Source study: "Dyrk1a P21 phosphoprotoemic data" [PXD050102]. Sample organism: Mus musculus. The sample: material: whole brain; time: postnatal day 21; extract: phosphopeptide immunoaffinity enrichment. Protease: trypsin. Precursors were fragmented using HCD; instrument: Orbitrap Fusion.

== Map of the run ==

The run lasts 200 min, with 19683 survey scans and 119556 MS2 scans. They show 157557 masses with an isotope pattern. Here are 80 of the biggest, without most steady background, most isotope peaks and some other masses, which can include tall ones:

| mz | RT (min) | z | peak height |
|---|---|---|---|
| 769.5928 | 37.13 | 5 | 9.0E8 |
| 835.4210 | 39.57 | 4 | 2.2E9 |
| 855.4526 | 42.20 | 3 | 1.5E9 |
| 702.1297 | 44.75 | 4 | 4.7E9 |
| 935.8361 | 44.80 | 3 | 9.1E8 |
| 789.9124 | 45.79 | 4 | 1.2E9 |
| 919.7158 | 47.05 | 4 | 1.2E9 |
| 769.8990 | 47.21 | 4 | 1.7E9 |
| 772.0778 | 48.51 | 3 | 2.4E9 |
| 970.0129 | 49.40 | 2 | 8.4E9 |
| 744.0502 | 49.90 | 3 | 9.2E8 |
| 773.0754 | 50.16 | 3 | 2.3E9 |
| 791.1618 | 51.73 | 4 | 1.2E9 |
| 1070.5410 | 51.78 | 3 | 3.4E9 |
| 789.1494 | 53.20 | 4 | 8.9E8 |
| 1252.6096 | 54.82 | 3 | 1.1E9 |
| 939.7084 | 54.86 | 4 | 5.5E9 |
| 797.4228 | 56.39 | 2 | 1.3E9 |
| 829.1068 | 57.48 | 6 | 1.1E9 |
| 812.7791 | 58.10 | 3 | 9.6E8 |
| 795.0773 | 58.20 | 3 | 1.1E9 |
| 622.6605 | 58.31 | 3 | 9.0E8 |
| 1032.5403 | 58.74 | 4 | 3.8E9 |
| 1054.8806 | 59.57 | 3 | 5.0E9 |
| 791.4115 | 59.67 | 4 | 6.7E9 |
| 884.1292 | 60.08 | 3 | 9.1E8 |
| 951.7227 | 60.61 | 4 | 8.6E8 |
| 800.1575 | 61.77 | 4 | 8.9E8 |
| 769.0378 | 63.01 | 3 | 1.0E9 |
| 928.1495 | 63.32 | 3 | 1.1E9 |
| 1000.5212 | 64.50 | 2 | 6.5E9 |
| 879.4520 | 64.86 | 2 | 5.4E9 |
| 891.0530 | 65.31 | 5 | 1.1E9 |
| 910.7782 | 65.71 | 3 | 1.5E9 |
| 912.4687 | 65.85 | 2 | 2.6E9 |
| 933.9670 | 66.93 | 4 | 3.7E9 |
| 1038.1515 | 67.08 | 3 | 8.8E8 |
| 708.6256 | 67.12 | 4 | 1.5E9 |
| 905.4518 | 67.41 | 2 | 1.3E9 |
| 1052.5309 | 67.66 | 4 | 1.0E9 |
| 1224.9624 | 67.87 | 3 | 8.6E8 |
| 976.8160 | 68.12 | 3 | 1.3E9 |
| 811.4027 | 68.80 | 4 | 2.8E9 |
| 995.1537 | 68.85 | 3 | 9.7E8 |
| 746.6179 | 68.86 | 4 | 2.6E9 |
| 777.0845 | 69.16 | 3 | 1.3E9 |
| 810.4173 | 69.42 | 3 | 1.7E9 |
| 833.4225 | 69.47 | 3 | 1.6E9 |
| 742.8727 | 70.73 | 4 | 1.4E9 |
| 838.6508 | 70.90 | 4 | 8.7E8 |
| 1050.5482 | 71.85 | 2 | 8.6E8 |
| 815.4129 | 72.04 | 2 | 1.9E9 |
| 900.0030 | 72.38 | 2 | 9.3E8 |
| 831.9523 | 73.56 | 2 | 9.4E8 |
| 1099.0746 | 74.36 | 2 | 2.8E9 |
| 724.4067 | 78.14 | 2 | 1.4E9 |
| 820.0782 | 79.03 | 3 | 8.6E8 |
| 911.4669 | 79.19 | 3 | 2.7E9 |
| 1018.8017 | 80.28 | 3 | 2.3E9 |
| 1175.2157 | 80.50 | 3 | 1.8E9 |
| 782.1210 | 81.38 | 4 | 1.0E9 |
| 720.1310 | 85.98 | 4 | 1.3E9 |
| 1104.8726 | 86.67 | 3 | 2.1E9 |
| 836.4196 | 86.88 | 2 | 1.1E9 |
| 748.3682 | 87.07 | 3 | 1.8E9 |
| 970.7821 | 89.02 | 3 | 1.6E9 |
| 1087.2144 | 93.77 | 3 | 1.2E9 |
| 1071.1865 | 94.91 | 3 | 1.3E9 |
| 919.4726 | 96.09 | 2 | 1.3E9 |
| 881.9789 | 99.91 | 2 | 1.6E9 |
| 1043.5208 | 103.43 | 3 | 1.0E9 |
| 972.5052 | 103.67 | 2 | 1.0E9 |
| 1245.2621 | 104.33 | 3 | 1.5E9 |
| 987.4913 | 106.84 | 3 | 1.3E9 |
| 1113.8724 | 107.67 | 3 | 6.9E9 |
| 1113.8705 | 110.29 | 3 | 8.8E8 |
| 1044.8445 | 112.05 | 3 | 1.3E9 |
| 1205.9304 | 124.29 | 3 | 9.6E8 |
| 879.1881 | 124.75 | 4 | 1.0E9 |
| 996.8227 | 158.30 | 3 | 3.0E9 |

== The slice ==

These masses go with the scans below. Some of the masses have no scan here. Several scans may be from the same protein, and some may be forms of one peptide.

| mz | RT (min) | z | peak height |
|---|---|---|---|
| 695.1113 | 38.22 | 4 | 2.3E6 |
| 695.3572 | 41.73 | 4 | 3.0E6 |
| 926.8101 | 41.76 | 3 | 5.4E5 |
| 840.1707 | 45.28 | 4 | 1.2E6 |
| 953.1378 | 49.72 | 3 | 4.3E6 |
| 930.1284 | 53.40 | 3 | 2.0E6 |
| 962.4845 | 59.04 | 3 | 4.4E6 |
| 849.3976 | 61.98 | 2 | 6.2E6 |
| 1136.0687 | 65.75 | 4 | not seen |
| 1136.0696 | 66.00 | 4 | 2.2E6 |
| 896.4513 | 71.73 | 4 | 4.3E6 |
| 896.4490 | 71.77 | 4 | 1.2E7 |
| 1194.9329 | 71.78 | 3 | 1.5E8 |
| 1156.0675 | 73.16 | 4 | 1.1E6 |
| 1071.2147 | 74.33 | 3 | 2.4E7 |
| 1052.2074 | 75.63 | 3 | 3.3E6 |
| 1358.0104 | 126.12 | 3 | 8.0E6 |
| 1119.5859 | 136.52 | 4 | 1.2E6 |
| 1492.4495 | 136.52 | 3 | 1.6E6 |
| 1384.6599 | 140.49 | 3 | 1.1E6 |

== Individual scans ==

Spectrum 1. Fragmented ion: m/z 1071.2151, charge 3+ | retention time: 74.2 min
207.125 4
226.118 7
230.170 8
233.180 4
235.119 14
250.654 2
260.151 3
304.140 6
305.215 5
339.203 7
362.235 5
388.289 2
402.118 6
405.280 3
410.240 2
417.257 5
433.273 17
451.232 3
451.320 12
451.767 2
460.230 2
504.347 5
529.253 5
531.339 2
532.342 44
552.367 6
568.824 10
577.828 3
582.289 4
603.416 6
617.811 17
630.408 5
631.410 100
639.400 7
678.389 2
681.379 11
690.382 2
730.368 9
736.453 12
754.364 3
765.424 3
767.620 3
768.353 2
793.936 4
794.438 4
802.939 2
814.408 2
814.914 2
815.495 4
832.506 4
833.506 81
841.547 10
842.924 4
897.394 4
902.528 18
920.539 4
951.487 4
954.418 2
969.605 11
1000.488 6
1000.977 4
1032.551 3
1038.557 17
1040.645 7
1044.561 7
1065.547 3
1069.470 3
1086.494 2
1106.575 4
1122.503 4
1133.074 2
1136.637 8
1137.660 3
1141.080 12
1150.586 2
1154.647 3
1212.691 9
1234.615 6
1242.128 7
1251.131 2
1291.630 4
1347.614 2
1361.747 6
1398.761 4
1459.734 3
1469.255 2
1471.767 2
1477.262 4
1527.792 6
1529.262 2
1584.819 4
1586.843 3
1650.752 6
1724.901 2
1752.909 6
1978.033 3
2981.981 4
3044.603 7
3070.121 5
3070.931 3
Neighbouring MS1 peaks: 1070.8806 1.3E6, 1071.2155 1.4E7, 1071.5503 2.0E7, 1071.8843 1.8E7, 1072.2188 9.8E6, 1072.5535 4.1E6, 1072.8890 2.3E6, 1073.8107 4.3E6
Fragment matches: 451.320 [y1 +K[TMTpro]], 552.367 [y2 +T], 639.400 [y3 +S], 736.453 [y4 +P], 833.506 [y5 +P], 417.257 [y5^2+], 1234.615 [y8 +PHS[Phospho]], 617.811 [y8^2+], 1459.734 [y10 +PQ], 730.368 [y10^2+], 814.408 [y12^2+ +PA], 842.924 [y13^2+ +G], 1086.494 [y18^2+], 362.235 [b1 +[TMTpro]-G], 433.273 [b2 +A], 532.342 [b3 +V], 631.410 [b4 +V], 841.547 [b6 +PL], 969.605 [b7 +Q], 1040.645 [b8 +A], 1212.691 [b10 +GD], 1398.761 [b12 +GE], 1527.792 [b13 +E], 1584.819 [b14 +G], 1752.909 [b16 +PA], 1978.033 [b18 +PQ], 1106.575 [b20^2+ +PH], 815.495 [y5-18], 902.528 [y6-98], 451.767 [y6-98^2+], 1136.637 [y8-98], 568.824 [y8-98^2+], 1361.747 [y10-98], 681.379 [y10-98^2+], 765.424 [y12-98^2+], 793.936 [y13-98^2+], 951.487 [y16-98^2+], 1242.128 [y22-98^2+], 1141.080 [b21-98^2+], 405.280 [a2], 504.347 [a3], 603.416 [a4], 1038.557 [precursor-98^3+], 1065.547 [precursor-17^3+], 207.125 [int PH-28], 226.118 [int PQ], 235.119 [int PH], 339.203 [int PLQ], 402.118 [int PHS[Phospho]], 410.240 [int PLQA], 460.230 [int PQPH], 582.289 [int PLQAGD], 305.215 [whole tag], 794.438 [y13-98^2+ isotope], 814.914 [y12^2+ isotope]
Peptide matches:
#1 [TMTpro]-GAVVPLQAGDGEEGPAPQPHS[Phospho]PPSTK[TMTpro], probability 99%

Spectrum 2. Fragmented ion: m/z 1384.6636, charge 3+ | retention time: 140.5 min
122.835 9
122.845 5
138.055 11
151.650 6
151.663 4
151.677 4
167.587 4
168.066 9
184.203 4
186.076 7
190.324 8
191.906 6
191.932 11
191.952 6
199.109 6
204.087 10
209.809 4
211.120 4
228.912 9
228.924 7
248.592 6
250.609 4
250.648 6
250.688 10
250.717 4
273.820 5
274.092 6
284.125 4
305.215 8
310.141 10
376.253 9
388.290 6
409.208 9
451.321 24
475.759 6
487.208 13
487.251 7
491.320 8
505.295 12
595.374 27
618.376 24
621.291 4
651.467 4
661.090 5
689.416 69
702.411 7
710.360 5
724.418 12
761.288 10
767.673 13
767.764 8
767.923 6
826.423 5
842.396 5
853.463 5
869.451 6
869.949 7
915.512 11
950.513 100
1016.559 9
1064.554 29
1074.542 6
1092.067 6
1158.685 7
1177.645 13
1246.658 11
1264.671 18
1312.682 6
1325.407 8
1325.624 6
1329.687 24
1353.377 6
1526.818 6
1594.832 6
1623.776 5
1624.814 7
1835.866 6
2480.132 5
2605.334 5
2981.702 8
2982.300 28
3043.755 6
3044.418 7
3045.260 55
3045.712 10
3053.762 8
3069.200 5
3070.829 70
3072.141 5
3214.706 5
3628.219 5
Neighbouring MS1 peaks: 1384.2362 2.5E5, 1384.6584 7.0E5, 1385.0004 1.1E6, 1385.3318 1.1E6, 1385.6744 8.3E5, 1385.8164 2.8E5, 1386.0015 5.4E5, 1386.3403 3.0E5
Fragment matches: 451.321 [y1 +K[TMTpro]], 595.374 [y3 +GS], 724.418 [y4 +E], 853.463 [y5 +E], 950.513 [y6 +P], 475.759 [y6^2+], 1064.554 [y7 +N], 1177.645 [y8 +L], 1264.671 [y9 +S], 376.253 [b1 +[TMTpro]-A], 505.295 [b2 +E], 618.376 [b3 +L], 689.416 [b4 +A], 915.512 [b6 +PE], 1016.559 [b7 +T], 1246.658 [b9 +TE], 1623.776 [b12 +T[Phospho]PV], 1329.687 [b10-98], 1835.866 [b14-98], 305.215 [whole tag]
Peptide matches:
#1 [TMTpro]-AELAPETTET[Phospho]PVET[Phospho]PETVQATDLSLNPEEGSK[TMTpro], probability 80%
#2 [TMTpro]-AELAPETTET[Phospho]PVETPET[Phospho]VQATDLSLNPEEGSK[TMTpro], probability 5%
#3 [TMTpro]-AELAPETTET[Phospho]PVETPETVQAT[Phospho]DLSLNPEEGSK[TMTpro], probability 5%
#4 [TMTpro]-AELAPETT[Phospho]ETPVET[Phospho]PETVQATDLSLNPEEGSK[TMTpro], probability 5%
The peaks do not settle the modification site.

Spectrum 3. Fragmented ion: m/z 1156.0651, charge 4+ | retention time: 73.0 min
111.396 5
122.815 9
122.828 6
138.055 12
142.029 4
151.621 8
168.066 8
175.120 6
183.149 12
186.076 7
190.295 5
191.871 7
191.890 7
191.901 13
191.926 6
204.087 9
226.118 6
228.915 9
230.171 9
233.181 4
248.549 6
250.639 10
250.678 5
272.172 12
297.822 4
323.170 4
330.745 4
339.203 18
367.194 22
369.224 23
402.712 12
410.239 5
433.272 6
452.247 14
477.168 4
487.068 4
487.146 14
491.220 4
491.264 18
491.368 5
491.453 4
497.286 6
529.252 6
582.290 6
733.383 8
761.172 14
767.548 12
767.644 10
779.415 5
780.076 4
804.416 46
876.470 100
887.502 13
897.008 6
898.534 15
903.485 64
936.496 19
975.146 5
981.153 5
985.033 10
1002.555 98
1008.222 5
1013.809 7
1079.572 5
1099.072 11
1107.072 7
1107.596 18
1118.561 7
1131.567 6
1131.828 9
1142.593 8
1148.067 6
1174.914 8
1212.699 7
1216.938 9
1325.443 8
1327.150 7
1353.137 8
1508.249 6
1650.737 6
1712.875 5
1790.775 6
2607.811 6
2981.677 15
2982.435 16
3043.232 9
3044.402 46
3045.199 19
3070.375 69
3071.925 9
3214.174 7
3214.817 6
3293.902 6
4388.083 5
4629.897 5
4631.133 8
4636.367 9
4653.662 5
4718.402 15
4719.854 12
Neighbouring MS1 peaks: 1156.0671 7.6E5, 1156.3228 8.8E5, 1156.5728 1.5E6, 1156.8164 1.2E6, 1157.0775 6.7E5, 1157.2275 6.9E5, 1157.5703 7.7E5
Fragment matches: 175.120 [y1 +R], 272.172 [y2 +P], 369.224 [y3 +P], 497.286 [y5 +GA], 779.415 [y8 +PAN], 876.470 [y9 +P], 529.252 [y10^2+ +T[Phospho]], 936.496 [y15^2+], 433.272 [b1 +[TMTpro]-Q], 733.383 [b4 +ENG], 804.416 [b5 +A], 903.485 [b6 +V], 1002.555 [b7 +V], 1212.699 [b9 +PL], 887.502 [y15-98^2+], 1353.137 [y23-18^2+], 1131.567 [precursor-98^4+], 226.118 [int GPA], 323.170 [int PQP], 339.203 [int PLQ], 410.239 [int PLQA], 491.264 [int PAPQP], 582.290 [int PLQAGD]
Peptide matches:
#1 [TMTpro]-QENGAVVPLQAGDGEEGPAPQPHS[Phospho]PPSTK[TMTpro]T[Phospho]PPANGAPPR, probability 45%
#2 [TMTpro]-QENGAVVPLQAGDGEEGPAPQPHS[Phospho]PPS[Phospho]TK[TMTpro]TPPANGAPPR, probability 30%
#3 [TMTpro]-QENGAVVPLQAGDGEEGPAPQPHS[Phospho]PPST[Phospho]K[TMTpro]TPPANGAPPR, probability 10%
The peaks do not settle the modification site.

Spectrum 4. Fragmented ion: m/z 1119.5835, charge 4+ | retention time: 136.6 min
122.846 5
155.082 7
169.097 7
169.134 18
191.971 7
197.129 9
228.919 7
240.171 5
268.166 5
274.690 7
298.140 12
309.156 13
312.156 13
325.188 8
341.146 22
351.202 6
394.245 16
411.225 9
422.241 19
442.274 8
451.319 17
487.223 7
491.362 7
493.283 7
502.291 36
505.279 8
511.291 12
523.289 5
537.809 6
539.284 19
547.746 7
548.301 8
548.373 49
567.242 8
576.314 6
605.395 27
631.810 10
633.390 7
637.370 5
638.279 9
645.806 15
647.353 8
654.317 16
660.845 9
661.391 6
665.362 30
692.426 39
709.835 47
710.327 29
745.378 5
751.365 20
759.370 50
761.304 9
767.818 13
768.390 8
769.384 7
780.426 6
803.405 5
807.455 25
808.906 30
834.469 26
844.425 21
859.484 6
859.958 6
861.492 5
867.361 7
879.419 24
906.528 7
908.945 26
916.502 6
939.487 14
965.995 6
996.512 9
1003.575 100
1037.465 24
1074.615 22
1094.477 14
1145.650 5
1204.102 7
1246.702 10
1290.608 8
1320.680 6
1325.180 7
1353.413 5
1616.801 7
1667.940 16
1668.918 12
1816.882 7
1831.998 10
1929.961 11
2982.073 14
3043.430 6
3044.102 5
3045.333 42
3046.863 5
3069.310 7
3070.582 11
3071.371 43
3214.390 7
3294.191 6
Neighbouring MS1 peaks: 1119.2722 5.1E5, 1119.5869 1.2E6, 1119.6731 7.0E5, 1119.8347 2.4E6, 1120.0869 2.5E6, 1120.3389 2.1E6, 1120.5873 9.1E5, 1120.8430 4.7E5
Fragment matches: 451.319 [y1 +K[TMTpro]], 548.373 [y2 +P], 274.690 [y2^2+], 605.395 [y3 +G], 692.426 [y4 +S], 807.455 [y5 +D], 906.528 [y6 +V], 1003.575 [y7 +P], 502.291 [y7^2+], 1074.615 [y8 +A], 537.809 [y8^2+], 1145.650 [y9 +A], 1246.702 [y10 +T], 1667.940 [y15], 834.469 [y15^2+], 442.274 [b1 +[TMTpro]-H], 867.361 [b4 +S[Phospho]EE], 1037.465 [b6 +GL], 1094.477 [b7 +G], 547.746 [b7^2+], 1290.608 [b9 +PV], 645.806 [b9^2+], 709.835 [b10^2+ +Q], 759.370 [b11^2+ +V], 1616.801 [b12 +V], 808.906 [b12^2+], 844.425 [b13^2+ +A], 1816.882 [b14 +E], 908.945 [b14^2+], 1929.961 [b15 +I], 493.283 [y7-18^2+], 511.291 [b2-98], 769.384 [b4-98], 939.487 [b6-98], 996.512 [b7-98], 1320.680 [b10-98], 660.845 [b10-98^2+], 859.958 [b14-98^2+], 1831.998 [b15-98], 916.502 [b15-98^2+], 710.327 [a3], 155.082 [int GP], 169.097 [int AP], 169.134 [int PV-28], 197.129 [int PV], 268.166 [int LGP], 298.140 [int PEA], 309.156 [int PGPG], 312.156 [int PVD], 325.188 [int PVQ], 341.146 [int PDQ], 411.225 [int AEIP], 422.241 [int PGPGI], 523.289 [int PGPGIT], 539.284 [int PEALQ], 567.242 [int PDQPE], 638.279 [int PDQPEA]
Peptide matches:
#1 [TMTpro]-HS[Phospho]EEGLGPVQVVAEIPDQPEALQPGPGITAAPVDSGPK[TMTpro], probability 99%

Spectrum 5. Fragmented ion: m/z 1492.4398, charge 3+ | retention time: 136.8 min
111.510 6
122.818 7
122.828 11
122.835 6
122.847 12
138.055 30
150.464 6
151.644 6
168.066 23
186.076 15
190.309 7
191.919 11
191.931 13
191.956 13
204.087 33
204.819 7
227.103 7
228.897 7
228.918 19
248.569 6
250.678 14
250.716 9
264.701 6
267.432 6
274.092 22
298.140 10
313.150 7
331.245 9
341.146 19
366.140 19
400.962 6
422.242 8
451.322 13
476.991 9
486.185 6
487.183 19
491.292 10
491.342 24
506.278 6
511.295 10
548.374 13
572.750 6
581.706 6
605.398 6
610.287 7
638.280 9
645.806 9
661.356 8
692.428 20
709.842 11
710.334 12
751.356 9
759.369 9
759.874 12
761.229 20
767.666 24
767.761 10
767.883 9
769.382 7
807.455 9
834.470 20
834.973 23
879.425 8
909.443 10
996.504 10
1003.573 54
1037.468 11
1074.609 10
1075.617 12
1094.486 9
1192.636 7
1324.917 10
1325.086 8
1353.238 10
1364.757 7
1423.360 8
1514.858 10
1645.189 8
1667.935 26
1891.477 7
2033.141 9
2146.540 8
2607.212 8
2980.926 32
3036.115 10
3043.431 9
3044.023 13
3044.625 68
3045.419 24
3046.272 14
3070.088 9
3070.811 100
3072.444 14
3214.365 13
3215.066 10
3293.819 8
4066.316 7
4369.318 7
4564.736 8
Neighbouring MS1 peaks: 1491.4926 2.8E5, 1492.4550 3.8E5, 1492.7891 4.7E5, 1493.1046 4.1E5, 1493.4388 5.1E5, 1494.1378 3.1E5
The same neutral mass as scan 4, at another charge and at about the same time. Recurring here: scan 4's y2, y3, y4, y5, y7, y8, y15 and y15^2+.
Fragment matches: 451.322 [y1 +K[TMTpro]], 548.374 [y2 +P], 605.398 [y3 +G], 692.428 [y4 +S], 807.455 [y5 +D], 1003.573 [y7 +PV], 1074.609 [y8 +A], 1667.935 [y15], 834.470 [y15^2+], 1037.468 [b6], 1094.486 [b7 +G], 645.806 [b9^2+ +PV], 709.842 [b10^2+ +Q], 759.369 [b11^2+ +V], 511.295 [b2-98], 769.382 [b4-98], 996.504 [b7-98], 1192.636 [b9-98], 759.874 [b11^2+ isotope], 834.973 [y15^2+ isotope], 1075.617 [y8 isotope]
Peptide matches:
#1 [TMTpro]-HS[Phospho]EEGLGPVQVVAEIPDQPEALQPGPGITAAPVDSGPK[TMTpro], probability 90%

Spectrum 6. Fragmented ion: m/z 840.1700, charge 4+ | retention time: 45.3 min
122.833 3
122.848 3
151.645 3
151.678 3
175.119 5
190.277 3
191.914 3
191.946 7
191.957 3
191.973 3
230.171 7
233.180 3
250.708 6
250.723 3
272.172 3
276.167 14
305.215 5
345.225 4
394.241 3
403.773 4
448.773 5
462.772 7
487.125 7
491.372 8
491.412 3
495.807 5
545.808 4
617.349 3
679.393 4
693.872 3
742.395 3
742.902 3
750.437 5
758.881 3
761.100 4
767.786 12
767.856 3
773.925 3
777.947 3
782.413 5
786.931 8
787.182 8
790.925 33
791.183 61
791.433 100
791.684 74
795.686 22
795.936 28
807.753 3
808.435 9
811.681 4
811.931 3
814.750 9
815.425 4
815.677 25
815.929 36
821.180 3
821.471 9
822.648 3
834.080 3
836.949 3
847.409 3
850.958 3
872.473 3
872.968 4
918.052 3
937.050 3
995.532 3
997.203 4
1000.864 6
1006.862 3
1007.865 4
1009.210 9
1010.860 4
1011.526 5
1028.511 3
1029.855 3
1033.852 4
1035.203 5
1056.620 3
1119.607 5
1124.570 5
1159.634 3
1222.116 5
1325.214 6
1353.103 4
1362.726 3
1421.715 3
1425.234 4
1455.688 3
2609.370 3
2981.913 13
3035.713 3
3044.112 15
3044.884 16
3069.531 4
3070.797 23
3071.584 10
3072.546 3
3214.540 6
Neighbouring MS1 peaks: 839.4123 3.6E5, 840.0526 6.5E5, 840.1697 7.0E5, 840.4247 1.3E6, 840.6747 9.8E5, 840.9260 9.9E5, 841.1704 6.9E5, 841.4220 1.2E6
Fragment matches: 175.119 [y1 +R], 272.172 [y2 +P], 495.807 [y6^2+], 617.349 [y9^2+ +GGE], 1362.726 [y10 +E], 808.435 [y13^2+ +PGV], 836.949 [y14^2+ +G], 872.473 [y15^2+ +A], 1159.634 [y8-17], 1119.607 [y20-98^2+], 394.241 [b5-98^2+], 462.772 [b6-98^2+], 758.881 [b11-98^2+], 815.677 [precursor-98^4+], 305.215 [whole tag], 815.929 [precursor-98^4+ isotope], 872.968 [y15^2+ isotope]
Peptide matches:
#1 [TMTpro]-GS[Phospho]LSRHPSS[Phospho]QLAGPGVEGGEGTQK[TMTpro]PR, probability 35%
#2 [TMTpro]-GS[Phospho]LSRHPS[Phospho]SQLAGPGVEGGEGTQK[TMTpro]PR, probability 25%
#3 [TMTpro]-GSLS[Phospho]RHPSS[Phospho]QLAGPGVEGGEGTQK[TMTpro]PR, probability 15%
#4 [TMTpro]-GSLS[Phospho]RHPS[Phospho]SQLAGPGVEGGEGTQK[TMTpro]PR, probability 15%
The peaks do not settle the modification site.

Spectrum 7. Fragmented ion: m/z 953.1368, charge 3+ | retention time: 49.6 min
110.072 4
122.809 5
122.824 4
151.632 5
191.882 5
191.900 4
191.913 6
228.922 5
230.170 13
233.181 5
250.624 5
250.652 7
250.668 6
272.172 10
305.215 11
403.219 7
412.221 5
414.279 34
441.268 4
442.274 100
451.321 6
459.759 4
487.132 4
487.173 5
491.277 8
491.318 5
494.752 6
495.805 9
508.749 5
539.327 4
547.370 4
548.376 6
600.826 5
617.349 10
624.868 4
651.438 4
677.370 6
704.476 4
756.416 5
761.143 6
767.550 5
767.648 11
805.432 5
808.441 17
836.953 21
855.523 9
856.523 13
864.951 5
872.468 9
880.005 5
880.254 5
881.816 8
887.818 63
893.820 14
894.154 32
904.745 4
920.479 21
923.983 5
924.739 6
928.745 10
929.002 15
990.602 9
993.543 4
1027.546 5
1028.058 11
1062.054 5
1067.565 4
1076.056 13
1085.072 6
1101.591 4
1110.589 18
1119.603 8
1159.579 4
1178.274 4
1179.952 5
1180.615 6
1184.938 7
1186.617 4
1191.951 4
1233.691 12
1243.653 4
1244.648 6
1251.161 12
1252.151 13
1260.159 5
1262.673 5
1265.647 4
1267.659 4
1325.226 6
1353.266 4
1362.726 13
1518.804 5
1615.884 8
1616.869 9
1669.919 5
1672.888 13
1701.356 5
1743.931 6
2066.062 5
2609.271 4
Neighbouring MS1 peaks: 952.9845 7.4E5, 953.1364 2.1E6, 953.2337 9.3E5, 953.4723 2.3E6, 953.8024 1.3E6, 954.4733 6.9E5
Fragment matches: 272.172 [y2 +PR], 704.476 [y3 +K[TMTpro]], 990.602 [y6 +GTQ], 495.805 [y6^2+], 1233.691 [y9 +GGE], 617.349 [y9^2+], 1362.726 [y10 +E], 1518.804 [y12 +GV], 1615.884 [y13 +P], 808.441 [y13^2+], 1672.888 [y14 +G], 836.953 [y14^2+], 1743.931 [y15 +A], 872.468 [y15^2+], 929.002 [y16^2+ +L], 442.274 [b1 +[TMTpro]-H], 539.327 [b2 +P], 1027.546 [y18-98^2+], 1159.579 [y20-98^2+], 508.749 [b6-98^2+], 414.279 [a1], 920.479 [precursor-98^3+], 110.072 [imm H], 305.215 [whole tag]
Peptide matches:
#1 [TMTpro]-HPS[Phospho]S[Phospho]QLAGPGVEGGEGTQK[TMTpro]PR, probability 99%

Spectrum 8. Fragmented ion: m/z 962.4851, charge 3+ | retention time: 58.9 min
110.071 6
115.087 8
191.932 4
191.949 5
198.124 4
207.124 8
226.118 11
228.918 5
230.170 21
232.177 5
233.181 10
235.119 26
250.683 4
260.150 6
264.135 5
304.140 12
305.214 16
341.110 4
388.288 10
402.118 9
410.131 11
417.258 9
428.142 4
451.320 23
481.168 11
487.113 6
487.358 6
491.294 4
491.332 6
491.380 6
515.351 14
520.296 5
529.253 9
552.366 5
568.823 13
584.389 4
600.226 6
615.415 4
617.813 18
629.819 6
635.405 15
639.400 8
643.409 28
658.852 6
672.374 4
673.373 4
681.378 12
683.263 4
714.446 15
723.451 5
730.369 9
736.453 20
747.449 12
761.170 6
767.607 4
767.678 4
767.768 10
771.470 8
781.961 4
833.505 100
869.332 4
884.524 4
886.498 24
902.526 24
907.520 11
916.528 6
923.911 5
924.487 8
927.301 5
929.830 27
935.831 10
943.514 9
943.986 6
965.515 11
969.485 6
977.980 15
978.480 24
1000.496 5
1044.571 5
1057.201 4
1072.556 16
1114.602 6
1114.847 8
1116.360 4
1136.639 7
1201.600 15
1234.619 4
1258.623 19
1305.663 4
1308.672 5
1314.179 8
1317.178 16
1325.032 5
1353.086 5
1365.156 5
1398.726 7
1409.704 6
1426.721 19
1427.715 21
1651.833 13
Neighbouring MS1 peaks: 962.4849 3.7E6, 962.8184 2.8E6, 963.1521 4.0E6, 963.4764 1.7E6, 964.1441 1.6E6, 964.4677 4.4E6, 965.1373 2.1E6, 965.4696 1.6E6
Against scan 1, this peptide measures about 326.19 Da lighter. Shared peaks include scan 1's y2, y3, y4, y5, y5^2+, y8, y8^2+ and y10^2+. Shifted by that mass: that scan's b6 to 515.351 (b2 here), b7 to 643.409 (b3 here), b8 to 714.446 (b4 here), b10 to 886.498 (b6 here), b12 to 1072.556 (b8 here).
Fragment matches: 451.320 [y1 +K[TMTpro]], 552.366 [y2 +T], 639.400 [y3 +S], 736.453 [y4 +P], 833.505 [y5 +P], 417.258 [y5^2+], 1000.496 [y6 +S[Phospho]], 1234.619 [y8 +PH], 617.813 [y8^2+], 730.369 [y10^2+ +PQ], 515.351 [b2 +[TMTpro]-PL], 643.409 [b3 +Q], 714.446 [b4 +A], 771.470 [b5 +G], 886.498 [b6 +D], 943.514 [b7 +G], 1072.556 [b8 +E], 1201.600 [b9 +E], 1258.623 [b10 +G], 1426.721 [b12 +PA], 1651.833 [b14 +PQ], 902.526 [y6-98], 520.296 [y7-98^2+], 1136.639 [y8-98], 568.823 [y8-98^2+], 681.378 [y10-98^2+], 1409.704 [b12-17], 977.980 [b17-98^2+], 487.358 [a2], 615.415 [a3], 1044.571 [a8], 1398.726 [a12], 929.830 [precursor-98^3+], 198.124 [int PQ-28], 207.124 [int PH-28], 226.118 [int PQ], 235.119 [int PH], 402.118 [int PHS[Phospho]], 110.071 [imm H], 305.214 [whole tag], 978.480 [b17-98^2+ isotope], 1427.715 [b12 isotope]
Peptide matches:
#1 [TMTpro]-PLQAGDGEEGPAPQPHS[Phospho]PPSTK[TMTpro], probability 99%

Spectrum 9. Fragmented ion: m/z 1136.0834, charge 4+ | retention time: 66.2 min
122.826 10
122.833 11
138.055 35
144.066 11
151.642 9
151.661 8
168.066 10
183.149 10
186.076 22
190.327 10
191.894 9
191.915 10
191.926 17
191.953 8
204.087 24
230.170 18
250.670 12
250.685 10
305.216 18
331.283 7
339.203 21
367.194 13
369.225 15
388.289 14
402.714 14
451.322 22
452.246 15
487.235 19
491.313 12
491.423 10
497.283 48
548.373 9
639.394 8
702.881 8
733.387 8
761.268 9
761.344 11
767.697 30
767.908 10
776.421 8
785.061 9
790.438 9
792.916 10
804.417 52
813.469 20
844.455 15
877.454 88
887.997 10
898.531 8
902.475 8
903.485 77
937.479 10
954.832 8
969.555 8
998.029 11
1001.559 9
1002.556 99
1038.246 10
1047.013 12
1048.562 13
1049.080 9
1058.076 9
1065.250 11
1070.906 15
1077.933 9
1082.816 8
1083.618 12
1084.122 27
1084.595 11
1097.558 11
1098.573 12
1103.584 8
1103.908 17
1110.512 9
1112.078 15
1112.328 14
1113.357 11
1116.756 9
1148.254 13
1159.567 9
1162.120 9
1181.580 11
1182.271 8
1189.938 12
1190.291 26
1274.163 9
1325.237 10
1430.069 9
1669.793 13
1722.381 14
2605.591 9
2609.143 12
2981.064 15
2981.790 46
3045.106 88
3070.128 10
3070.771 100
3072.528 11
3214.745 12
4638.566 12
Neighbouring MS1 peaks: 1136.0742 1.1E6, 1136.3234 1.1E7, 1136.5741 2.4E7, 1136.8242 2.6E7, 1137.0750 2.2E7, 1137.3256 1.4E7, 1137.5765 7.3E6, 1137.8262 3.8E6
Fragment matches: 369.225 [y3 +PPR], 497.283 [y5 +GA], 733.387 [b4], 804.417 [b5 +A], 903.485 [b6 +V], 1002.556 [b7 +V], 887.997 [y15-17^2+], 776.421 [a5], 305.216 [whole tag]
Peptide matches:
#1 [TMTpro]-QENGAVVPLQAGDGEEGPAPQPHS[Phospho]PPSTK[TMTpro]TPPANGAPPR, probability 25%
#2 [TMTpro]-QENGAVVPLQAGDGEEGPAPQPHSPPSTK[TMTpro]T[Phospho]PPANGAPPR, probability 15%
#3 [TMTpro]-QENGAVVPLQAGDGEEGPAPQPHSPPS[Phospho]TK[TMTpro]TPPANGAPPR, probability 10%
The peaks do not settle the modification site.

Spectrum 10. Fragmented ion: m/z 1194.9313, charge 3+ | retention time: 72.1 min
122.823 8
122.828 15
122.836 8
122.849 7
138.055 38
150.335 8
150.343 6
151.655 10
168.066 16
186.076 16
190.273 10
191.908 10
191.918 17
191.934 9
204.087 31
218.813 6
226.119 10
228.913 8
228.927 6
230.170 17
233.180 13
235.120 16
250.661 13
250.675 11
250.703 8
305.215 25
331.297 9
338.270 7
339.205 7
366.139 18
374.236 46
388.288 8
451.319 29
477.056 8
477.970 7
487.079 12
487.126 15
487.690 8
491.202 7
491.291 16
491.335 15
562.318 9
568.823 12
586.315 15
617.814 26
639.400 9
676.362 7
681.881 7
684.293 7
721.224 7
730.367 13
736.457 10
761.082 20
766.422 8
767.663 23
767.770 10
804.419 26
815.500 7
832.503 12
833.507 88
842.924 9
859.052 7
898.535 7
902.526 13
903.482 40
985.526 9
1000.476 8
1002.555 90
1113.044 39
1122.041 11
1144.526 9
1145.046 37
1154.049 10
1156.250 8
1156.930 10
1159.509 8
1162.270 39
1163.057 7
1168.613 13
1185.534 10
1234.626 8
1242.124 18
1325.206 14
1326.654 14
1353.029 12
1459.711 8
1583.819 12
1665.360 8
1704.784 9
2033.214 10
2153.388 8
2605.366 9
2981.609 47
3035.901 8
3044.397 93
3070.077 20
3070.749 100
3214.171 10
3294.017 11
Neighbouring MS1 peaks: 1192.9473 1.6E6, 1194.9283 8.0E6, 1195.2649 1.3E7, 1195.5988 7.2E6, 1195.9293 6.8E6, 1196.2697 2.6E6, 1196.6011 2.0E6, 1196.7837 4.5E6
Relative to scan 1, this peptide measures about 371.15 Da heavier. Recurring here: that scan's y3, y4, y5, y8, y8^2+, y10, y10^2+ and y13^2+. Shifted by that mass: that scan's b2 to 804.419 (b5 here), b3 to 903.482 (b6 here), b4 to 1002.555 (b7 here), b10 to 1583.819 (b13 here).
Fragment matches: 451.319 [y1 +K[TMTpro]], 639.400 [y3 +ST], 736.457 [y4 +P], 833.507 [y5 +P], 1234.626 [y8 +PHS[Phospho]], 617.814 [y8^2+], 1459.711 [y10 +PQ], 730.367 [y10^2+], 842.924 [y13^2+ +GPA], 1000.476 [y16^2+ +GEE], 562.318 [b2 +[TMTpro]-QE], 676.362 [b3 +N], 804.419 [b5 +GA], 903.482 [b6 +V], 1002.555 [b7 +V], 1583.819 [b13], 815.500 [y5-18], 902.526 [y6-98], 568.823 [y8-98^2+], 1242.124 [y22-98^2+], 985.526 [b7-17], 1326.654 [b24-98^2+], 1162.270 [precursor-98^3+], 226.119 [int GPA], 339.205 [int PLQ], 305.215 [whole tag]
Peptide matches:
#1 [TMTpro]-QENGAVVPLQAGDGEEGPAPQPHS[Phospho]PPSTK[TMTpro], probability 99%

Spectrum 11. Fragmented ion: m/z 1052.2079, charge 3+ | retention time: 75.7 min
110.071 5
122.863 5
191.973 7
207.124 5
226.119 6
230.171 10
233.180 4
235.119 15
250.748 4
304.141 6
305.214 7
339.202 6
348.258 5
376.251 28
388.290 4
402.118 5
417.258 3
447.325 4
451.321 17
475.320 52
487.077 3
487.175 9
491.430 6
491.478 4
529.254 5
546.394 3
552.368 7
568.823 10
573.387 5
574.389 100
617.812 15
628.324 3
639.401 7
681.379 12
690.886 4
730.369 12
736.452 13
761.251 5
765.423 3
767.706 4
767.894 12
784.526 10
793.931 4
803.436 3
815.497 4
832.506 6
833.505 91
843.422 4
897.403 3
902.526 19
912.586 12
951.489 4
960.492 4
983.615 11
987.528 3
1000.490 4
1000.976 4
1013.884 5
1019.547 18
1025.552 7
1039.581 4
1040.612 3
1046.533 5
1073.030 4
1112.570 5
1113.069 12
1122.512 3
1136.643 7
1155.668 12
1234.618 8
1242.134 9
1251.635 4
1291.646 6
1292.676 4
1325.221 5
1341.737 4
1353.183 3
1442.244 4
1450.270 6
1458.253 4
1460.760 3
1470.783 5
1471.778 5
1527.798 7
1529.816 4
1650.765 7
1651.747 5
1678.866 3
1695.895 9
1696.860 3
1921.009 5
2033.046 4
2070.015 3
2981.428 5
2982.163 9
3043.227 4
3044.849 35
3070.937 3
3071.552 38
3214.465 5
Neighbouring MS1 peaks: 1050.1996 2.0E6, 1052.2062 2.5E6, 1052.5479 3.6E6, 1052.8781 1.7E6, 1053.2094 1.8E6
Compared with scan 1, the neutral mass is about 57.02 Da lighter. Shared peaks include that scan's y2, y3, y4, y5, y5^2+, y8, y8^2+ and y10^2+. Moved by the same mass: that scan's b2 to 376.251 (b1 here), b3 to 475.320 (b2 here), b4 to 574.389 (b3 here), b6 to 784.526 (b5 here), b7 to 912.586 (b6 here).
Fragment matches: 451.321 [y1 +K[TMTpro]], 552.368 [y2 +T], 639.401 [y3 +S], 736.452 [y4 +P], 833.505 [y5 +P], 417.258 [y5^2+], 1234.618 [y8 +PHS[Phospho]], 617.812 [y8^2+], 730.369 [y10^2+ +PQ], 376.251 [b1 +[TMTpro]-A], 475.320 [b2 +V], 574.389 [b3 +V], 784.526 [b5 +PL], 912.586 [b6 +Q], 983.615 [b7 +A], 1155.668 [b9 +GD], 1341.737 [b11 +GE], 1470.783 [b12 +E], 1527.798 [b13 +G], 1695.895 [b15 +PA], 1921.009 [b17 +PQ], 815.497 [y5-18], 902.526 [y6-98], 1039.581 [y7-98], 1136.643 [y8-98], 568.823 [y8-98^2+], 681.379 [y10-98^2+], 765.423 [y12-98^2+], 793.931 [y13-98^2+], 951.489 [y16-98^2+], 1073.030 [y19-98^2+], 1242.134 [y22-98^2+], 1678.866 [b15-17], 1112.570 [b20-98^2+], 348.258 [a1], 447.325 [a2], 546.394 [a3], 1019.547 [precursor-98^3+], 1046.533 [precursor-17^3+], 207.124 [int PH-28], 226.119 [int PQ], 235.119 [int PH], 339.202 [int PLQ], 402.118 [int PHS[Phospho]], 628.324 [int PAPQPH], 110.071 [imm H], 305.214 [whole tag], 1113.069 [b20-98^2+ isotope], 1471.778 [b12 isotope]
Peptide matches:
#1 [TMTpro]-AVVPLQAGDGEEGPAPQPHS[Phospho]PPSTK[TMTpro], probability 99%

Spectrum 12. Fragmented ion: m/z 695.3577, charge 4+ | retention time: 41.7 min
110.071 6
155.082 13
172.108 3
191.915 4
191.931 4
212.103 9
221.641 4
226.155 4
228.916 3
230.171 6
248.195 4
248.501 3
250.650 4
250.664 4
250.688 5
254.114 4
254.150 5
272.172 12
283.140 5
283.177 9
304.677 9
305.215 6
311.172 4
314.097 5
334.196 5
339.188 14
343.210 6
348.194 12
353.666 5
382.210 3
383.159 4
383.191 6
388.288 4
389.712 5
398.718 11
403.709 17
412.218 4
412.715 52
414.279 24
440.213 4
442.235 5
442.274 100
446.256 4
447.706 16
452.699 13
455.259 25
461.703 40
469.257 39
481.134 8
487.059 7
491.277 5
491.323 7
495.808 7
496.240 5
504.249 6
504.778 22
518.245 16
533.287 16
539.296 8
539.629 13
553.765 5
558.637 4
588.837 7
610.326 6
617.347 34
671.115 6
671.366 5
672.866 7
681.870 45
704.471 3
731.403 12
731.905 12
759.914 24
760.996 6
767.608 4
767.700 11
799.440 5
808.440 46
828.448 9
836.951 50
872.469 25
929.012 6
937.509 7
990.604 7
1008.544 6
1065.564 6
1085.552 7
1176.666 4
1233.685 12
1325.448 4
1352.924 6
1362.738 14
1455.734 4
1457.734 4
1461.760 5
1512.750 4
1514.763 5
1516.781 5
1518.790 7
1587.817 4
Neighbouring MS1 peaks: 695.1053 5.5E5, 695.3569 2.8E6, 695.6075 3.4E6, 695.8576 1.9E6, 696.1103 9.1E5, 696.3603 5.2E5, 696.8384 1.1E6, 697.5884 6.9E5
Compared with scan 7, the neutral mass is about 78.99 Da lighter. The peaks in common include that scan's y6^2+, y9, y9^2+, y10, y13^2+, y14^2+, y15^2+ and y16^2+.
Fragment matches: 272.172 [y2 +PR], 704.471 [y3 +K[TMTpro]], 990.604 [y6 +GTQ], 495.808 [y6^2+], 1176.666 [y8 +GE], 588.837 [y8^2+], 1233.685 [y9 +G], 617.347 [y9^2+], 1362.738 [y10 +E], 681.870 [y10^2+], 731.403 [y11^2+ +V], 759.914 [y12^2+ +G], 808.440 [y13^2+ +P], 539.296 [y13^3+], 836.951 [y14^2+ +G], 872.469 [y15^2+ +A], 929.012 [y16^2+ +L], 442.274 [b1 +[TMTpro]-H], 221.641 [b1^2+], 353.666 [b3^2+ +PS[Phospho]], 461.703 [b5^2+ +SQ[Deamidated]], 518.245 [b6^2+ +L], 553.765 [b7^2+ +A], 672.866 [y10-18^2+], 799.440 [y13-18^2+], 304.677 [b3-98^2+], 348.194 [b4-98^2+], 412.715 [b5-98^2+], 452.699 [b5-18^2+], 937.509 [b6-98], 469.257 [b6-98^2+], 1008.544 [b7-98], 504.778 [b7-98^2+], 1065.564 [b8-98], 533.287 [b8-98^2+], 610.326 [b10-98^2+], 414.279 [a1], 155.082 [int GP], 212.103 [int GPG], 254.150 [int PGV], 283.140 [int AGPG], 311.172 [int GPGV], 383.191 [int PGVE], 440.213 [int PGVEG], 481.134 [int PS[Phospho]SQ[Deamidated]], 110.071 [imm H], 305.215 [whole tag], 539.629 [y13^3+ isotope], 731.905 [y11^2+ isotope]
Peptide matches:
#1 [TMTpro]-HPS[Phospho]SQ[Deamidated]LAGPGVEGGEGTQK[TMTpro]PR, probability 90%

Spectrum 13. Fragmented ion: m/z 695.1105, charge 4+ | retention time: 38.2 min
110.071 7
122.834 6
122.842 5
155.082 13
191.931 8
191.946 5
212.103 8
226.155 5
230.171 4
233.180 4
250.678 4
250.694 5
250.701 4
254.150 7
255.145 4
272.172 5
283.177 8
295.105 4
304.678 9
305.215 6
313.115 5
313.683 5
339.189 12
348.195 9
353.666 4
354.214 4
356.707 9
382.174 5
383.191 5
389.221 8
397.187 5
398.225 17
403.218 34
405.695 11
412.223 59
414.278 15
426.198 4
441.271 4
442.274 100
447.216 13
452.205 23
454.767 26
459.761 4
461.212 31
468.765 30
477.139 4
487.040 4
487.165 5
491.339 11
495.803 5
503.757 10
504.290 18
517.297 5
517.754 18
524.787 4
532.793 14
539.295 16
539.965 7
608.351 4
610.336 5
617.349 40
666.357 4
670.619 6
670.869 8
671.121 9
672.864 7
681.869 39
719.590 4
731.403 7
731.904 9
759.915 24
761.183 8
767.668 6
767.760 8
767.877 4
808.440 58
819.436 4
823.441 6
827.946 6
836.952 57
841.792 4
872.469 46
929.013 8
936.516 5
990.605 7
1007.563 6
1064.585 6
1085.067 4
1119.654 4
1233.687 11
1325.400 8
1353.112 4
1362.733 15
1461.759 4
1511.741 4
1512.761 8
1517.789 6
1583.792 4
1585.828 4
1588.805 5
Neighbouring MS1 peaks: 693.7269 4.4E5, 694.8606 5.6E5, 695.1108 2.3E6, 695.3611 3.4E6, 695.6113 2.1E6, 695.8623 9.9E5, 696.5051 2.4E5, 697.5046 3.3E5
Relative to scan 7, this peptide measures about 79.98 Da lighter. Shared peaks include scan 7's y6^2+, y9, y9^2+, y10, y13^2+, y14^2+, y15^2+ and y16^2+.
Fragment matches: 272.172 [y2 +PR], 990.605 [y6], 495.803 [y6^2+], 1119.654 [y7 +E], 1233.687 [y9 +GG], 617.349 [y9^2+], 1362.733 [y10 +E], 681.869 [y10^2+], 731.403 [y11^2+ +V], 759.915 [y12^2+ +G], 808.440 [y13^2+ +P], 539.295 [y13^3+], 836.952 [y14^2+ +G], 872.469 [y15^2+ +A], 929.013 [y16^2+ +L], 442.274 [b1 +[TMTpro]-H], 353.666 [b3^2+ +PS[Phospho]], 397.187 [b4^2+ +S], 461.212 [b5^2+ +Q], 517.754 [b6^2+ +L], 255.145 [y2-17], 672.864 [y10-18^2+], 827.946 [y14-18^2+], 608.351 [b3-98], 304.678 [b3-98^2+], 348.195 [b4-98^2+], 823.441 [b5-98], 412.223 [b5-98^2+], 452.205 [b5-18^2+], 936.516 [b6-98], 468.765 [b6-98^2+], 1007.563 [b7-98], 1064.585 [b8-98], 532.793 [b8-98^2+], 414.278 [a1], 670.619 [precursor-98^4+], 155.082 [int GP], 212.103 [int GPG], 254.150 [int PGV], 383.191 [int PGVE], 110.071 [imm H], 305.215 [whole tag], 670.869 [precursor-98^4+ isotope], 671.121 [precursor-98^4+ 2nd isotope], 731.904 [y11^2+ isotope]
Peptide matches:
#1 [TMTpro]-HPS[Phospho]SQLAGPGVEGGEGTQK[TMTpro]PR, probability 80%
#2 [TMTpro]-HPSS[Phospho]QLAGPGVEGGEGTQK[TMTpro]PR, probability 15%
The peaks do not settle the modification site.

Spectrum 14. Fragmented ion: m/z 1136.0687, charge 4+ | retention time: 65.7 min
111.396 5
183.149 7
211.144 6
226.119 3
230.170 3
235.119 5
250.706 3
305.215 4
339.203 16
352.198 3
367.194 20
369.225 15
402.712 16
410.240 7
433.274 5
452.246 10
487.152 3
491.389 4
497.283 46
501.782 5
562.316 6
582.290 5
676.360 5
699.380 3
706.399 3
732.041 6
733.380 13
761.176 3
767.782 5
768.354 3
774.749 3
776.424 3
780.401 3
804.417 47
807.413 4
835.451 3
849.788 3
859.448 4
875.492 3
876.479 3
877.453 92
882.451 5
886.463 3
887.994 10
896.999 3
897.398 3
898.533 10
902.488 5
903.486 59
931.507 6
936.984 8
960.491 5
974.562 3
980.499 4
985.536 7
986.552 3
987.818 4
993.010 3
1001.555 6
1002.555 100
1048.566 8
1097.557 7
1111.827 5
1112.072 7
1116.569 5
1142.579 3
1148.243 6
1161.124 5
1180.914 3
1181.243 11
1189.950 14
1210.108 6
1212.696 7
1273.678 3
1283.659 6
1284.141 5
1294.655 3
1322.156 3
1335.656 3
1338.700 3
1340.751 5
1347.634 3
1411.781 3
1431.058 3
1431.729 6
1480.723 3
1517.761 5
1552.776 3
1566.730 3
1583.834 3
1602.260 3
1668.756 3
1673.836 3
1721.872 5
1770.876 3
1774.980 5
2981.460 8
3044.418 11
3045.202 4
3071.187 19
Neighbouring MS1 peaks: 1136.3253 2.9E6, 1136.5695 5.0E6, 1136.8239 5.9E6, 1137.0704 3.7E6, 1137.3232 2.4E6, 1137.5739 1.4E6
Against scan 10, the neutral mass is about 958.47 Da heavier. The peaks in common include that scan's b2, b3, b5, b6, b7 and b13.
Fragment matches: 369.225 [y3 +PPR], 497.283 [y5 +GA], 433.274 [b1 +[TMTpro]-Q], 562.316 [b2 +E], 676.360 [b3 +N], 733.380 [b4 +G], 804.417 [b5 +A], 903.486 [b6 +V], 1002.555 [b7 +V], 1212.696 [b9 +PL], 1340.751 [b10 +Q], 1411.781 [b11 +A], 1583.834 [b13 +GD], 1566.730 [b28^2+], 352.198 [y3-17], 859.448 [y9-17], 960.491 [y10-17], 1774.980 [y15-17], 887.994 [y15-17^2+], 886.463 [b6-17], 985.536 [b7-17], 776.424 [a5], 875.492 [a6], 974.562 [a7], 183.149 [int PL-28], 211.144 [int PL], 226.119 [int PQ], 235.119 [int PH], 339.203 [int PLQ], 410.240 [int PLQA], 582.290 [int PLQAGD], 305.215 [whole tag]
Peptide matches:
#1 [TMTpro]-QENGAVVPLQAGDGEEGPAPQPHS[Phospho]PPSTK[TMTpro]TPPANGAPPR, probability 75%
#2 [TMTpro]-QENGAVVPLQAGDGEEGPAPQPHSPPS[Phospho]TK[TMTpro]TPPANGAPPR, probability 10%
The peaks do not settle the modification site.

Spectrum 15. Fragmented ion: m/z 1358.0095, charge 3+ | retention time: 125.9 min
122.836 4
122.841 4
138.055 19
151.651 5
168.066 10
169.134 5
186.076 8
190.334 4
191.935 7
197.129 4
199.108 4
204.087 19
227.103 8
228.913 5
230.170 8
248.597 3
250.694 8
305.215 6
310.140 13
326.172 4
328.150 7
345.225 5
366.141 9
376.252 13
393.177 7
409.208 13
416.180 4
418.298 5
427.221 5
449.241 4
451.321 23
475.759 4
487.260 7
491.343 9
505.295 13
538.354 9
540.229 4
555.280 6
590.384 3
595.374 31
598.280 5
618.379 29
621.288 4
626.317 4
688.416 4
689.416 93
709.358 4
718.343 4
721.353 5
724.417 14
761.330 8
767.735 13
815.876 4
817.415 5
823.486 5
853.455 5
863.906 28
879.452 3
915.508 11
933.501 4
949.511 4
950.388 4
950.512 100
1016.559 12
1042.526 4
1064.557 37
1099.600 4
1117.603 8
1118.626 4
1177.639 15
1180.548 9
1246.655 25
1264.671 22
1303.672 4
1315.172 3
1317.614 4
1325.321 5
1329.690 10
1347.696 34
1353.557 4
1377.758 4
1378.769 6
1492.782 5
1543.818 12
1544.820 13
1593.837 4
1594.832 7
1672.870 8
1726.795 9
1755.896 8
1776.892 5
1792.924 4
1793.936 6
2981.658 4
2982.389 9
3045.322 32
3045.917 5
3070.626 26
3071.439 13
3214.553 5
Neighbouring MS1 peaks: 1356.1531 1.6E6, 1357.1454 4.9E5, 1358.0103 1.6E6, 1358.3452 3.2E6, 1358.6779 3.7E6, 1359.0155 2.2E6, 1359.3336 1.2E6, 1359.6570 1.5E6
Fragment matches: 451.321 [y1 +K[TMTpro]], 538.354 [y2 +S], 595.374 [y3 +G], 724.417 [y4 +E], 853.455 [y5 +E], 950.512 [y6 +P], 475.759 [y6^2+], 1064.557 [y7 +N], 1177.639 [y8 +L], 1264.671 [y9 +S], 1377.758 [y10 +L], 1492.782 [y11 +D], 1593.837 [y12 +T], 1792.924 [y14 +QA], 376.252 [b1 +[TMTpro]-A], 505.295 [b2 +E], 618.379 [b3 +L], 689.416 [b4 +A], 915.508 [b6 +PE], 1016.559 [b7 +T], 1117.603 [b8 +T], 1246.655 [b9 +E], 1347.696 [b10 +T], 1543.818 [b12 +PV], 1672.870 [b13 +E], 1099.600 [b8-18], 1329.690 [b10-18], 1755.896 [b14-98], 590.384 [a3], 169.134 [int PV-28], 197.129 [int PV], 199.108 [int TP], 227.103 [int PE], 310.140 [int PET-18], 326.172 [int PVE], 328.150 [int PET], 416.180 [int QATD], 427.221 [int ETPV], 555.280 [int PETVQ], 626.317 [int PETVQA], 305.215 [whole tag], 1378.769 [y10 isotope], 1544.820 [b12 isotope], 1594.832 [y12 isotope], 1793.936 [y14 isotope]
Peptide matches:
#1 [TMTpro]-AELAPETTETPVET[Phospho]PETVQATDLSLNPEEGSK[TMTpro], probability 90%
#2 [TMTpro]-AELAPETTETPVETPET[Phospho]VQATDLSLNPEEGSK[TMTpro], probability 10%
The peaks do not settle the modification site.

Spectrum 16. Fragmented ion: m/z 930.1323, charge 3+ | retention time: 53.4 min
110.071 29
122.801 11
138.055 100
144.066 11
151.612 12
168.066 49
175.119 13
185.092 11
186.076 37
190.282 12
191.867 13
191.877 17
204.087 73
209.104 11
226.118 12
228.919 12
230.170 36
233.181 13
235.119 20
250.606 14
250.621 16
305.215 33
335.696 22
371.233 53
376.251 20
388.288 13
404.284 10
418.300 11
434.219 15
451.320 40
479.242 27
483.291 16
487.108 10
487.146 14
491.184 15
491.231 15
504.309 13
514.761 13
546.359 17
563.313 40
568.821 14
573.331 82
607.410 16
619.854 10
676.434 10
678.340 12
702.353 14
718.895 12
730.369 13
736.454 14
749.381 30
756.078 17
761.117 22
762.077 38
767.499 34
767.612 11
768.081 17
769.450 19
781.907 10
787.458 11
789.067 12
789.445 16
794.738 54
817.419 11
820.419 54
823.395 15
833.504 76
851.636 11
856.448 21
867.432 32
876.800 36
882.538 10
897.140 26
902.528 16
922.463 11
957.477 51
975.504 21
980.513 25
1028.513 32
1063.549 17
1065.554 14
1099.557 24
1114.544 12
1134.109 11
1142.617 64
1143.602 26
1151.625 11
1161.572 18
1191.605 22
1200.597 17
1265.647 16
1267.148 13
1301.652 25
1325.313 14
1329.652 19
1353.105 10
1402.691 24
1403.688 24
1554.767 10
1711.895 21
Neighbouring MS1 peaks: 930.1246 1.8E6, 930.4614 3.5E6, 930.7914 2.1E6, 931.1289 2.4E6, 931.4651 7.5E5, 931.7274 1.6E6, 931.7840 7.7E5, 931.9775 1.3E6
Against scan 8, this peptide measures about 97.06 Da lighter. Recurring here: that scan's y1, y4, y5 and y10^2+. Shifted by that mass: scan 8's b2 to 418.300 (b1 here), b3 to 546.359 (b2 here), b6 to 789.445 (b5 here), b8 to 975.504 (b7 here), b10 to 1161.572 (b9 here).
Fragment matches: 451.320 [y1 +K[TMTpro]], 736.454 [y4 +PST], 833.504 [y5 +P], 730.369 [y10^2+], 418.300 [b1 +[TMTpro]-L], 546.359 [b2 +Q], 789.445 [b5 +AGD], 975.504 [b7 +GE], 1161.572 [b9 +EG], 1329.652 [b11 +PA], 1554.767 [b13 +PQ], 902.528 [y6-98], 568.821 [y8-98^2+], 110.071 [imm H], 305.215 [whole tag]
Peptide matches:
#1 [TMTpro]-LQAGDGEEGPAPQPHS[Phospho]PPSTK[TMTpro], probability 99%

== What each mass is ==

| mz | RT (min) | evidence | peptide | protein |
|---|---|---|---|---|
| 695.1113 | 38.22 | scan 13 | [TMTpro]-HPS[Phospho]SQLAGPGVEGGEGTQK[TMTpro]PR (site uncertain) | Prrt2 |
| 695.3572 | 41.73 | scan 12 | [TMTpro]-HPS[Phospho]SQ[Deamidated]LAGPGVEGGEGTQK[TMTpro]PR | Prrt2 |
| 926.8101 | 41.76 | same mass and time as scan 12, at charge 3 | [TMTpro]-HPS[Phospho]SQ[Deamidated]LAGPGVEGGEGTQK[TMTpro]PR | Prrt2 |
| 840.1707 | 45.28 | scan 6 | [TMTpro]-GS[Phospho]LSRHPSS[Phospho]QLAGPGVEGGEGTQK[TMTpro]PR (site uncertain) | Prrt2 |
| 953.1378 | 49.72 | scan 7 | [TMTpro]-HPS[Phospho]S[Phospho]QLAGPGVEGGEGTQK[TMTpro]PR | Prrt2 |
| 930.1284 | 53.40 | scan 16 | [TMTpro]-LQAGDGEEGPAPQPHS[Phospho]PPSTK[TMTpro] | Prrt2 |
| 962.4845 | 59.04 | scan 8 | [TMTpro]-PLQAGDGEEGPAPQPHS[Phospho]PPSTK[TMTpro] | Prrt2 |
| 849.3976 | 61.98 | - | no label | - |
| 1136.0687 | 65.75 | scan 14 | [TMTpro]-QENGAVVPLQAGDGEEGPAPQPHS[Phospho]PPSTK[TMTpro]TPPANGAPPR (site uncertain) | Prrt2 |
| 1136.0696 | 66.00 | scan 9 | [TMTpro]-QENGAVVPLQAGDGEEGPAPQPHS[Phospho]PPSTK[TMTpro]TPPANGAPPR (only a guess) | Prrt2, if the peptide is right |
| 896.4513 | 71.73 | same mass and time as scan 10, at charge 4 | [TMTpro]-QENGAVVPLQAGDGEEGPAPQPHS[Phospho]PPSTK[TMTpro] | Prrt2 |
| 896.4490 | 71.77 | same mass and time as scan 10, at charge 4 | [TMTpro]-QENGAVVPLQAGDGEEGPAPQPHS[Phospho]PPSTK[TMTpro] | Prrt2 |
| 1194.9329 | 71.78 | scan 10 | [TMTpro]-QENGAVVPLQAGDGEEGPAPQPHS[Phospho]PPSTK[TMTpro] | Prrt2 |
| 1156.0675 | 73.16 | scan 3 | [TMTpro]-QENGAVVPLQAGDGEEGPAPQPHS[Phospho]PPSTK[TMTpro]T[Phospho]PPANGAPPR (site uncertain) | Prrt2 |
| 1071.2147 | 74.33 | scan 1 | [TMTpro]-GAVVPLQAGDGEEGPAPQPHS[Phospho]PPSTK[TMTpro] | Prrt2 |
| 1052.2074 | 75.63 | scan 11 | [TMTpro]-AVVPLQAGDGEEGPAPQPHS[Phospho]PPSTK[TMTpro] | Prrt2 |
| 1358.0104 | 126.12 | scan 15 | [TMTpro]-AELAPETTETPVET[Phospho]PETVQATDLSLNPEEGSK[TMTpro] (site uncertain) | Prrt2 |
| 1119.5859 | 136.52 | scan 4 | [TMTpro]-HS[Phospho]EEGLGPVQVVAEIPDQPEALQPGPGITAAPVDSGPK[TMTpro] | Prrt2 |
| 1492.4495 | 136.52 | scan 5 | [TMTpro]-HS[Phospho]EEGLGPVQVVAEIPDQPEALQPGPGITAAPVDSGPK[TMTpro] | Prrt2 |
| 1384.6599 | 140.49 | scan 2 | [TMTpro]-AELAPETTET[Phospho]PVET[Phospho]PETVQATDLSLNPEEGSK[TMTpro] (site uncertain) | Prrt2 |

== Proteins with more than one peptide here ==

- Scans 1, 2, 3, 4, 5, 6, 7, 8, 10, 11, 12, 13, 14, 15 and 16: 10 peptides of Proline-rich transmembrane protein 2 (Prrt2, E9PUL5). These scans cover residues 27-96, 185-223 and 247-272 of its 346 residues. Scan 9 may belong here too.